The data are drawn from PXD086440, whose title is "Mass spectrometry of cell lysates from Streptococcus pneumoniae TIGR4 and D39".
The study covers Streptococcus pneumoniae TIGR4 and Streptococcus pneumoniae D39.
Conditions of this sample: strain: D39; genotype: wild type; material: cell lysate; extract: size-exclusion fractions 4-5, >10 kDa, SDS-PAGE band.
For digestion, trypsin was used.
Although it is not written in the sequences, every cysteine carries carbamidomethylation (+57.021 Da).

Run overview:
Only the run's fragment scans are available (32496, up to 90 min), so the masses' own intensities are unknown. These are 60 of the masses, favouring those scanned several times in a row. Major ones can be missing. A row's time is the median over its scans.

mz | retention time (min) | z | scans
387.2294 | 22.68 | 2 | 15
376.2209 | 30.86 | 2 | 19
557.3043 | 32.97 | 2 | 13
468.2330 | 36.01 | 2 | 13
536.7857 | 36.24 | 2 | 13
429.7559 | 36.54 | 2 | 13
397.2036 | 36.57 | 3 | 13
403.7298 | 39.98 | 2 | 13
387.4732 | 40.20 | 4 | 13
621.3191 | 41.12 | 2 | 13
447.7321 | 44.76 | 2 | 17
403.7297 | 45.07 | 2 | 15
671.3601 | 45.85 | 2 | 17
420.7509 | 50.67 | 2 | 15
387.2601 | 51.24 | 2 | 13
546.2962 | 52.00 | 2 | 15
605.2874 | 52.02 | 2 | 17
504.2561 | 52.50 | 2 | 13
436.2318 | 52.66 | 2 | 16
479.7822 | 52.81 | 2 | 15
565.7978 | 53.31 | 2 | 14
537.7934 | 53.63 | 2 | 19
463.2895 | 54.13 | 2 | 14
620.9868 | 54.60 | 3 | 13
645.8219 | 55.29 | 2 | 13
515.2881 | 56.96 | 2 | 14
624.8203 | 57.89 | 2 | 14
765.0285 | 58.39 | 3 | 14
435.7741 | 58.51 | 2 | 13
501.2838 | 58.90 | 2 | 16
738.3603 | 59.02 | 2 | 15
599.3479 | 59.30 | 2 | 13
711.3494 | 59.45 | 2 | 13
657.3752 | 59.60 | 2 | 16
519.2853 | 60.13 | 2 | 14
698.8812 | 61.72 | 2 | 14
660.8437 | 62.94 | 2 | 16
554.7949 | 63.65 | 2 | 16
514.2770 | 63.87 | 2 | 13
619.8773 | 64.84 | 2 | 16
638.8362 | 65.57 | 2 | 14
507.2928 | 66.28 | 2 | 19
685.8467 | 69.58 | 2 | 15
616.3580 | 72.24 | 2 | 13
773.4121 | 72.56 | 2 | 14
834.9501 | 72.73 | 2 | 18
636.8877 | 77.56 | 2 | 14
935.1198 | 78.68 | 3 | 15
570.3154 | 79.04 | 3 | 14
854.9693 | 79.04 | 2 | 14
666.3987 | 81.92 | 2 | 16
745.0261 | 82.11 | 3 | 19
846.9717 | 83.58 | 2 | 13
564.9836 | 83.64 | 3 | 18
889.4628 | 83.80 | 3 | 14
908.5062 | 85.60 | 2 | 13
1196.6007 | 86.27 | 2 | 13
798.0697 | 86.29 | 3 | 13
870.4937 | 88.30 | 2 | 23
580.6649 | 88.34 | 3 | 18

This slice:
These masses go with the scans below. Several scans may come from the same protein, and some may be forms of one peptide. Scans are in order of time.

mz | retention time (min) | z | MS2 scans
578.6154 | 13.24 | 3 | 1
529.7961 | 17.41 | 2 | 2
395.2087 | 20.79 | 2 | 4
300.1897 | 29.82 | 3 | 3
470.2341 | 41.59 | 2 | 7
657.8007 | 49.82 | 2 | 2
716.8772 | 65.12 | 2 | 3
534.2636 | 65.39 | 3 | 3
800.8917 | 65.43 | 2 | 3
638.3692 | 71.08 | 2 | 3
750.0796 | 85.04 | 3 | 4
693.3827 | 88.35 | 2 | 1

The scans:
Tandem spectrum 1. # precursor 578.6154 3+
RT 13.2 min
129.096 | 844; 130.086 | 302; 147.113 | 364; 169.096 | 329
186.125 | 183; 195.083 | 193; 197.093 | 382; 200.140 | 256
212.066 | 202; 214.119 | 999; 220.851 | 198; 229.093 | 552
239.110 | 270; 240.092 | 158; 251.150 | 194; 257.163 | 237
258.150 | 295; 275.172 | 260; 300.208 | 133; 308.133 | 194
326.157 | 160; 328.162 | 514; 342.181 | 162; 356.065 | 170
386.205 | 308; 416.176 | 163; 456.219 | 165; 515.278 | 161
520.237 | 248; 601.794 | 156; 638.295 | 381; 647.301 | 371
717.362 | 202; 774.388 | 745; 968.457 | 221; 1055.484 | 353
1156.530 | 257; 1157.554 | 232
Proposed sequence: VNNIHTSGHGGQQEQK (99%)
Protein: Ribonuclease J (rnj, A0A0H2ZMS9)
Fragment matches:
129.096 | 844 "?"; 130.086 | 302 "y1-NH3"; 147.113 | 364 "y1"; 169.096 | 329 "?"
186.125 | 183 "a2"; 195.083 | 193 "?"; 197.093 | 382 "b2-NH3"; 200.140 | 256 "?"
212.066 | 202 "?"; 214.119 | 999 "b2"; 220.851 | 198 "?"; 229.093 | 552 "internal NN"
239.110 | 270 "?"; 240.092 | 158 "?"; 251.150 | 194 "internal IH"; 257.163 | 237 "y2-H2O"
258.150 | 295 "y2-NH3"; 275.172 | 260 "y2"; 300.208 | 133 "?"; 308.133 | 194 "?"
326.157 | 160 "?"; 328.162 | 514 "b3"; 342.181 | 162 "internal NNI"; 356.065 | 170 "?"
386.205 | 308 "y3-H2O"; 416.176 | 163 "?"; 456.219 | 165 "y8²⁺"; 515.278 | 161 "?"
520.237 | 248 "?"; 601.794 | 156 "b12²⁺"; 638.295 | 381 "y12-H2O²⁺"; 647.301 | 371 "y12²⁺"
717.362 | 202 "y6"; 774.388 | 745 "y7"; 968.457 | 221 "y9"; 1055.484 | 353 "y10"
1156.530 | 257 "y11"; 1157.554 | 232 "?"

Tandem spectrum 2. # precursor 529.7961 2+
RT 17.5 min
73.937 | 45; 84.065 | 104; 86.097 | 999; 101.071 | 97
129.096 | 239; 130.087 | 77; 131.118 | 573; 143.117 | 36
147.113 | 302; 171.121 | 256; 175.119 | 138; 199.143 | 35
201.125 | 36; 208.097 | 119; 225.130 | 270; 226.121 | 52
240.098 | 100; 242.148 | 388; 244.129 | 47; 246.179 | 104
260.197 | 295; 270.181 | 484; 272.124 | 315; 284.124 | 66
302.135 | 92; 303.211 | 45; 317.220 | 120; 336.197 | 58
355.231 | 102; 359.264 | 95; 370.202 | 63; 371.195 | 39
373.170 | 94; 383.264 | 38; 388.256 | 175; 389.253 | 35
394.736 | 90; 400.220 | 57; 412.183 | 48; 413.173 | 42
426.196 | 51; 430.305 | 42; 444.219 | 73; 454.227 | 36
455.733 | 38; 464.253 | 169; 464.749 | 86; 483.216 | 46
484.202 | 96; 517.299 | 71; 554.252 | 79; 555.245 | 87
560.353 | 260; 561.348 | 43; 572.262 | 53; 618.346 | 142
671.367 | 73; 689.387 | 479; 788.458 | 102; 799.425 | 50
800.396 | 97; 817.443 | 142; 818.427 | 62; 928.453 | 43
Proposed sequence: LQQATEAAVK (99%)
Protein: Ribonuclease J (rnj, A0A0H2ZMS9)
Fragment matches:
73.937 | 45 "?"; 84.065 | 104 "?"; 86.097 | 999 "imm L/I"; 101.071 | 97 "imm Q"
129.096 | 239 "?"; 130.087 | 77 "y1-NH3"; 131.118 | 573 "?"; 143.117 | 36 "?"
147.113 | 302 "y1"; 171.121 | 256 "?"; 175.119 | 138 "?"; 199.143 | 35 "?"
201.125 | 36 "?"; 208.097 | 119 "?"; 225.130 | 270 "?"; 226.121 | 52 "?"
240.098 | 100 "?"; 242.148 | 388 "b2"; 244.129 | 47 "?"; 246.179 | 104 "y2"
260.197 | 295 "?"; 270.181 | 484 "?"; 272.124 | 315 "internal EAA"; 284.124 | 66 "internal ATE-H2O"
302.135 | 92 "internal ATE"; 303.211 | 45 "?"; 317.220 | 120 "y3"; 336.197 | 58 "?"
355.231 | 102 "?"; 359.264 | 95 "?"; 370.202 | 63 "?"; 371.195 | 39 "internal EAAV"
373.170 | 94 "internal ATEA"; 383.264 | 38 "?"; 388.256 | 175 "y4"; 389.253 | 35 "?"
394.736 | 90 "?"; 400.220 | 57 "y8-H2O²⁺"; 412.183 | 48 "?"; 413.173 | 42 "?"
426.196 | 51 "?"; 430.305 | 42 "?"; 444.219 | 73 "?"; 454.227 | 36 "?"
455.733 | 38 "?"; 464.253 | 169 "y9-H2O²⁺"; 464.749 | 86 "y9-NH3²⁺"; 483.216 | 46 "?"
484.202 | 96 "?"; 517.299 | 71 "y5"; 554.252 | 79 "?"; 555.245 | 87 "?"
560.353 | 260 "?"; 561.348 | 43 "?"; 572.262 | 53 "?"; 618.346 | 142 "y6"
671.367 | 73 "y7-H2O"; 689.387 | 479 "y7"; 788.458 | 102 "?"; 799.425 | 50 "y8-H2O"
800.396 | 97 "?"; 817.443 | 142 "y8"; 818.427 | 62 "?"; 928.453 | 43 "?"

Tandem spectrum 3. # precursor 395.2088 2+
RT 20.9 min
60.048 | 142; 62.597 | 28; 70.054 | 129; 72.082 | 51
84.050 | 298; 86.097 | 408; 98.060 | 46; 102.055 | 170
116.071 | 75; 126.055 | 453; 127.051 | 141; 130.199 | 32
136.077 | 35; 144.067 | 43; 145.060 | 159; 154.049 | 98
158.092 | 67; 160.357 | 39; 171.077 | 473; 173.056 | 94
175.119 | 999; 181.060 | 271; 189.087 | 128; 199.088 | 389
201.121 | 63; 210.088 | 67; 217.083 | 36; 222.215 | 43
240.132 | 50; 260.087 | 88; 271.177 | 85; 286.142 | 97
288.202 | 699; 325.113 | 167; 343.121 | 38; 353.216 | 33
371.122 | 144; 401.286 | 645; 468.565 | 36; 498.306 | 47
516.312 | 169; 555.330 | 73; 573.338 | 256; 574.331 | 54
Proposed sequence: ESGDLIR (99%)
Protein: Ribonuclease J (rnj, A0A0H2ZMS9)
Fragment matches:
60.048 | 142 "?"; 62.597 | 28 "?"; 70.054 | 129 "?"; 72.082 | 51 "?"
84.050 | 298 "?"; 86.097 | 408 "imm L/I"; 98.060 | 46 "?"; 102.055 | 170 "a1"
116.071 | 75 "?"; 126.055 | 453 "?"; 127.051 | 141 "internal SG-H2O"; 130.199 | 32 "?"
136.077 | 35 "?"; 144.067 | 43 "?"; 145.060 | 159 "internal SG"; 154.049 | 98 "?"
158.092 | 67 "y1-NH3"; 160.357 | 39 "?"; 171.077 | 473 "?"; 173.056 | 94 "internal GD"
175.119 | 999 "y1"; 181.060 | 271 "?"; 189.087 | 128 "a2"; 199.088 | 389 "?"
201.121 | 63 "?"; 210.088 | 67 "?"; 217.083 | 36 "b2"; 222.215 | 43 "?"
240.132 | 50 "?"; 260.087 | 88 "internal SGD"; 271.177 | 85 "y2-NH3"; 286.142 | 97 "?"
288.202 | 699 "y2"; 325.113 | 167 "?"; 343.121 | 38 "?"; 353.216 | 33 "?"
371.122 | 144 "b4-H2O"; 401.286 | 645 "y3"; 468.565 | 36 "?"; 498.306 | 47 "y4-H2O"
516.312 | 169 "y4"; 555.330 | 73 "y5-H2O"; 573.338 | 256 "y5"; 574.331 | 54 "?"

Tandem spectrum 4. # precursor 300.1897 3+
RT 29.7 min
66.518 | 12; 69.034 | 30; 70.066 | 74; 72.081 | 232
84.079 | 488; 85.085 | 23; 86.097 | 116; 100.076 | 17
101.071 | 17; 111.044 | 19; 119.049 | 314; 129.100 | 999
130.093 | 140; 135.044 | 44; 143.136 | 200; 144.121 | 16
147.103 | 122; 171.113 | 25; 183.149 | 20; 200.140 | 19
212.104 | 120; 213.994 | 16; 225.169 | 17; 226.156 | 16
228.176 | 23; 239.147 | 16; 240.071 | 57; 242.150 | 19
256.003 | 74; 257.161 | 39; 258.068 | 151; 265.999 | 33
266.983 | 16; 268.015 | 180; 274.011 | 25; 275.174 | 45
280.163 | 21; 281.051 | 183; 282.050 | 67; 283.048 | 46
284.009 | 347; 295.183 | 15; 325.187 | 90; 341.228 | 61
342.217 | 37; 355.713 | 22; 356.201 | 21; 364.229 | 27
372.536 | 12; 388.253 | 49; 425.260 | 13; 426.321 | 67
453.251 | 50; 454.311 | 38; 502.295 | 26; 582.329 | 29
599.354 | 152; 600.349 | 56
Proposed sequence: unidentified

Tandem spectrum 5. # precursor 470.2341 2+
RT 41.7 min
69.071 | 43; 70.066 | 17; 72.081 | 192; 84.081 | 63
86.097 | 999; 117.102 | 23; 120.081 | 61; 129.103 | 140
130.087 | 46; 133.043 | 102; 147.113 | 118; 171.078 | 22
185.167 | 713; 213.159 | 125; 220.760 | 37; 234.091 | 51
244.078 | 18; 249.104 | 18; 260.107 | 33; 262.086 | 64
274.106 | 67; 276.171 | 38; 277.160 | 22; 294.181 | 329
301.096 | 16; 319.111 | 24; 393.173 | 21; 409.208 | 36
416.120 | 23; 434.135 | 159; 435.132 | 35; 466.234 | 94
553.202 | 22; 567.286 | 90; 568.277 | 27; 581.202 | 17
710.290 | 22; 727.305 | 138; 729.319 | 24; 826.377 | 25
Proposed sequence: IVCTGDFK (99%)
Protein: Ribonuclease J (rnj, A0A0H2ZMS9)
Fragment matches:
69.071 | 43 "?"; 70.066 | 17 "?"; 72.081 | 192 "imm V"; 84.081 | 63 "imm K-NH3"
86.097 | 999 "imm L/I"; 117.102 | 23 "?"; 120.081 | 61 "imm F"; 129.103 | 140 "y1-H2O"
130.087 | 46 "y1-NH3"; 133.043 | 102 "imm C(cam)"; 147.113 | 118 "y1"; 171.078 | 22 "?"
185.167 | 713 "a2"; 213.159 | 125 "b2"; 220.760 | 37 "?"; 234.091 | 51 "internal CT-CO"
244.078 | 18 "?"; 249.104 | 18 "?"; 260.107 | 33 "internal VC"; 262.086 | 64 "internal CT"
274.106 | 67 "internal TGD"; 276.171 | 38 "y2-H2O"; 277.160 | 22 "y2-NH3"; 294.181 | 329 "y2"
301.096 | 16 "?"; 319.111 | 24 "?"; 393.173 | 21 "?"; 409.208 | 36 "y3"
416.120 | 23 "?"; 434.135 | 159 "internal CTGD"; 435.132 | 35 "?"; 466.234 | 94 "y4"
553.202 | 22 "?"; 567.286 | 90 "y5"; 568.277 | 27 "?"; 581.202 | 17 "?"
710.290 | 22 "y6-NH3"; 727.305 | 138 "y6"; 729.319 | 24 "?"; 826.377 | 25 "y7"

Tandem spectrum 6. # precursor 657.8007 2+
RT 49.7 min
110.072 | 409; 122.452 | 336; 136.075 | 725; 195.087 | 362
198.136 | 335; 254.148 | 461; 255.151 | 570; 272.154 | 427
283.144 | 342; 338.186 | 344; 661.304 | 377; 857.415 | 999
Proposed sequence: YFM[+15.9949]PVHGEYR (90%)
Protein: Ribonuclease J (rnj, A0A0H2ZMS9)
Fragment matches:
110.072 | 409 "imm H"; 122.452 | 336 "?"; 136.075 | 725 "imm Y"; 195.087 | 362 "internal HG"
198.136 | 335 "?"; 254.148 | 461 "?"; 255.151 | 570 "?"; 272.154 | 427 "?"
283.144 | 342 "a2"; 338.186 | 344 "y2"; 661.304 | 377 "y5"; 857.415 | 999 "y7"

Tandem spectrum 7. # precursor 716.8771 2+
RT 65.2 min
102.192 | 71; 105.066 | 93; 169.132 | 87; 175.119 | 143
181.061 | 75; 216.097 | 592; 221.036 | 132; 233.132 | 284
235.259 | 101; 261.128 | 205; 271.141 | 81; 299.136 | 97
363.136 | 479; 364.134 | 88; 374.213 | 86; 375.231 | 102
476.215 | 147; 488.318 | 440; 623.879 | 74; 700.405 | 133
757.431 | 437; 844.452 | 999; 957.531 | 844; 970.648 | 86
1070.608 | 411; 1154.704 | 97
Proposed sequence: SQM[+15.9949]ILSGPDILSR (99%)
Protein: Ribonuclease J (rnj, A0A0H2ZMS9)
Fragment matches:
102.192 | 71 "?"; 105.066 | 93 "?"; 169.132 | 87 "?"; 175.119 | 143 "y1"
181.061 | 75 "?"; 216.097 | 592 "b2"; 221.036 | 132 "?"; 233.132 | 284 "internal M[+15.9949]I-CO"
235.259 | 101 "?"; 261.128 | 205 "internal M[+15.9949]I"; 271.141 | 81 "?"; 299.136 | 97 "b3-CH4SO"
363.136 | 479 "b3"; 364.134 | 88 "?"; 374.213 | 86 "?"; 375.231 | 102 "y3"
476.215 | 147 "b4"; 488.318 | 440 "y4"; 623.879 | 74 "?"; 700.405 | 133 "y6"
757.431 | 437 "y7"; 844.452 | 999 "y8"; 957.531 | 844 "y9"; 970.648 | 86 "?"
1070.608 | 411 "y10"; 1154.704 | 97 "?"

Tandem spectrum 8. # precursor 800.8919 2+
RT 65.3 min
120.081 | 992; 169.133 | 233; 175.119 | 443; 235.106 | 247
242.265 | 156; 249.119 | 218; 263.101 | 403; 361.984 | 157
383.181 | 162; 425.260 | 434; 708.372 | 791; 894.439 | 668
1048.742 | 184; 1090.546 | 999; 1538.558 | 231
Proposed sequence: FDFTPVGEPADLHR (90%)
Protein: Ribonuclease J (rnj, A0A0H2ZMS9)
Fragment matches:
120.081 | 992 "imm F"; 169.133 | 233 "?"; 175.119 | 443 "y1"; 235.106 | 247 "a2"
242.265 | 156 "?"; 249.119 | 218 "?"; 263.101 | 403 "b2"; 361.984 | 157 "?"
383.181 | 162 "?"; 425.260 | 434 "y3"; 708.372 | 791 "y6"; 894.439 | 668 "y8"
1048.742 | 184 "?"; 1090.546 | 999 "y10"; 1538.558 | 231 "?"

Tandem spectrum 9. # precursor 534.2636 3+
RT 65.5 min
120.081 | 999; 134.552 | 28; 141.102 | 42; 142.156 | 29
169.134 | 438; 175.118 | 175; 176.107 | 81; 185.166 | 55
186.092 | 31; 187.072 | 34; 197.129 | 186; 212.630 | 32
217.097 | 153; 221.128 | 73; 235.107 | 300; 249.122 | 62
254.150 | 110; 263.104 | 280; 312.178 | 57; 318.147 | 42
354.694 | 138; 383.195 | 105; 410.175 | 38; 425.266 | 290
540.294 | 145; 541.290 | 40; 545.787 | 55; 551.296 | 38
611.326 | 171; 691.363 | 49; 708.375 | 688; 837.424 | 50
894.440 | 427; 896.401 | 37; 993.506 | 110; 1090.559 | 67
Same neutral mass as scan 8, in a different charge state and at about the same time. The peaks in common include that scan's b2, y1, y3, y6, y8 and y10.
Proposed sequence: FDFTPVGEPADLHR (99%)
Protein: Ribonuclease J (rnj, A0A0H2ZMS9)
Fragment matches:
120.081 | 999 "imm F"; 134.552 | 28 "?"; 141.102 | 42 "?"; 142.156 | 29 "?"
169.134 | 438 "internal PV-CO"; 175.118 | 175 "y1"; 176.107 | 81 "?"; 185.166 | 55 "?"
186.092 | 31 "?"; 187.072 | 34 "internal GE"; 197.129 | 186 "internal PV"; 212.630 | 32 "?"
217.097 | 153 "?"; 221.128 | 73 "internal FT-CO"; 235.107 | 300 "a2"; 249.122 | 62 "internal FT"
254.150 | 110 "internal PVG"; 263.104 | 280 "b2"; 312.178 | 57 "y2"; 318.147 | 42 "?"
354.694 | 138 "y6²⁺"; 383.195 | 105 "internal PVGE"; 410.175 | 38 "b3"; 425.266 | 290 "y3"
540.294 | 145 "y4"; 541.290 | 40 "?"; 545.787 | 55 "y10²⁺"; 551.296 | 38 "?"
611.326 | 171 "y5"; 691.363 | 49 "y6-NH3"; 708.375 | 688 "y6"; 837.424 | 50 "y7"
894.440 | 427 "y8"; 896.401 | 37 "?"; 993.506 | 110 "y9"; 1090.559 | 67 "y10"

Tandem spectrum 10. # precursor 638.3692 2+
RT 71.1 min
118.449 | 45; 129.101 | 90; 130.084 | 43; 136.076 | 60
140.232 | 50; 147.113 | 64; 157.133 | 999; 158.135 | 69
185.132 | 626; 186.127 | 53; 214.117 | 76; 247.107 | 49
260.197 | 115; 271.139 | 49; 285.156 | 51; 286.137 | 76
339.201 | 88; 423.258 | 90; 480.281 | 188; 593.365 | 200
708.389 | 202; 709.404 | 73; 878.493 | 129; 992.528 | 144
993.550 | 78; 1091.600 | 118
Proposed sequence: AIVNGIDLGYIK (99%)
Protein: Ribonuclease J (rnj, A0A0H2ZMS9)
Fragment matches:
118.449 | 45 "?"; 129.101 | 90 "y1-H2O"; 130.084 | 43 "y1-NH3"; 136.076 | 60 "imm Y"
140.232 | 50 "?"; 147.113 | 64 "y1"; 157.133 | 999 "a2"; 158.135 | 69 "a2+i"
185.132 | 626 "?"; 186.127 | 53 "?"; 214.117 | 76 "internal VN"; 247.107 | 49 "?"
260.197 | 115 "y2"; 271.139 | 49 "internal VNG"; 285.156 | 51 "internal NGI"; 286.137 | 76 "internal GID"
339.201 | 88 "?"; 423.258 | 90 "y3"; 480.281 | 188 "y4"; 593.365 | 200 "y5"
708.389 | 202 "y6"; 709.404 | 73 "?"; 878.493 | 129 "y8"; 992.528 | 144 "y9"
993.550 | 78 "?"; 1091.600 | 118 "y10"

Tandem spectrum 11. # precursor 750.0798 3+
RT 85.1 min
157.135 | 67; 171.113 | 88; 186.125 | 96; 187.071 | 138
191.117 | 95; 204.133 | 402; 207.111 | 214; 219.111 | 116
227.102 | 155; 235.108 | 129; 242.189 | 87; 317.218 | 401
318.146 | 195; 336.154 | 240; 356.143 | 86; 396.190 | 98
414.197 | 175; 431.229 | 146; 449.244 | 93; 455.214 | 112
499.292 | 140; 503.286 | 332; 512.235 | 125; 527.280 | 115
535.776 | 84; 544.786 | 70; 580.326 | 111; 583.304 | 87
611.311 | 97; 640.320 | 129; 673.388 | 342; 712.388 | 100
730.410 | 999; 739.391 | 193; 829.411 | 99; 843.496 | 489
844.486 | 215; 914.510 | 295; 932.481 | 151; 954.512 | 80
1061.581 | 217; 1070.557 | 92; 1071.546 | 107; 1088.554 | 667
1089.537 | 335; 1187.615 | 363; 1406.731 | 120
Proposed sequence: AYTLKPEEVGVFAIGGLGEIGK (99%)
Protein: Ribonuclease J (rnj, A0A0H2ZMS9)
Fragment matches:
157.135 | 67 "?"; 171.113 | 88 "internal IG"; 186.125 | 96 "y2-H2O"; 187.071 | 138 "internal GE"
191.117 | 95 "internal FA-CO"; 204.133 | 402 "y2"; 207.111 | 214 "a2"; 219.111 | 116 "internal FA"
227.102 | 155 "internal PE"; 235.108 | 129 "b2"; 242.189 | 87 "?"; 317.218 | 401 "y3"
318.146 | 195 "b3-H2O"; 336.154 | 240 "b3"; 356.143 | 86 "internal PEE"; 396.190 | 98 "?"
414.197 | 175 "?"; 431.229 | 146 "b4-H2O"; 449.244 | 93 "b4"; 455.214 | 112 "internal PEEV"
499.292 | 140 "?"; 503.286 | 332 "y5"; 512.235 | 125 "internal PEEVG"; 527.280 | 115 "?"
535.776 | 84 "b10-H2O²⁺"; 544.786 | 70 "b10²⁺"; 580.326 | 111 "?"; 583.304 | 87 "?"
611.311 | 97 "?"; 640.320 | 129 "?"; 673.388 | 342 "y7"; 712.388 | 100 "y8-H2O"
730.410 | 999 "y8"; 739.391 | 193 "?"; 829.411 | 99 "?"; 843.496 | 489 "y9"
844.486 | 215 "?"; 914.510 | 295 "?"; 932.481 | 151 "b8"; 954.512 | 80 "?"
1061.581 | 217 "y11"; 1070.557 | 92 "b10-H2O"; 1071.546 | 107 "b10-NH3"; 1088.554 | 667 "b10"
1089.537 | 335 "?"; 1187.615 | 363 "b11"; 1406.731 | 120 "?"

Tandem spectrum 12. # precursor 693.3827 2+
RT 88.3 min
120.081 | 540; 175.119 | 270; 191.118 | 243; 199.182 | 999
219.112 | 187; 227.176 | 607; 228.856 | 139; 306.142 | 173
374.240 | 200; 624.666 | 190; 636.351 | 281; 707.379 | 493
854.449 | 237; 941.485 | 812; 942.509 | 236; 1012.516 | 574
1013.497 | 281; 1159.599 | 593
Proposed sequence: IIFASFASNIFR (99%)
Protein: Ribonuclease J (rnj, A0A0H2ZMS9)
Fragment matches:
120.081 | 540 "imm F"; 175.119 | 270 "y1"; 191.118 | 243 "internal FA-CO"; 199.182 | 999 "a2"
219.112 | 187 "internal FA"; 227.176 | 607 "b2"; 228.856 | 139 "?"; 306.142 | 173 "?"
374.240 | 200 "b3"; 624.666 | 190 "?"; 636.351 | 281 "y5"; 707.379 | 493 "y6"
854.449 | 237 "y7"; 941.485 | 812 "y8"; 942.509 | 236 "?"; 1012.516 | 574 "y9"
1013.497 | 281 "?"; 1159.599 | 593 "y10"

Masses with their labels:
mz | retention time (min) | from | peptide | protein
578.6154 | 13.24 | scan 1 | VNNIHTSGHGGQQEQK | rnj
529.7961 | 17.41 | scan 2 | LQQATEAAVK | rnj
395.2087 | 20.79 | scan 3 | ESGDLIR | rnj
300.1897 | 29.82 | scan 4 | unlabelled | -
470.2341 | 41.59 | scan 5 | IVCTGDFK | rnj
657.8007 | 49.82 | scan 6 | YFM[+15.9949]PVHGEYR | rnj
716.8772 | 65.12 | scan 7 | SQM[+15.9949]ILSGPDILSR | rnj
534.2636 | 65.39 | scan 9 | FDFTPVGEPADLHR | rnj
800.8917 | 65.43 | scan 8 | FDFTPVGEPADLHR | rnj
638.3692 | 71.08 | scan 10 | AIVNGIDLGYIK | rnj
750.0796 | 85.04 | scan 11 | AYTLKPEEVGVFAIGGLGEIGK | rnj
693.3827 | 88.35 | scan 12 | IIFASFASNIFR | rnj

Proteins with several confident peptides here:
- Scans 1, 2, 3, 5, 6, 7, 8, 9, 10, 11 and 12: 10 peptides of Ribonuclease J (rnj, A0A0H2ZMS9). These scans cover residues 2-23, 160-181, 227-248, 263-274, 361-376, 386-395, 478-490 and 497-503 of its 559 residues.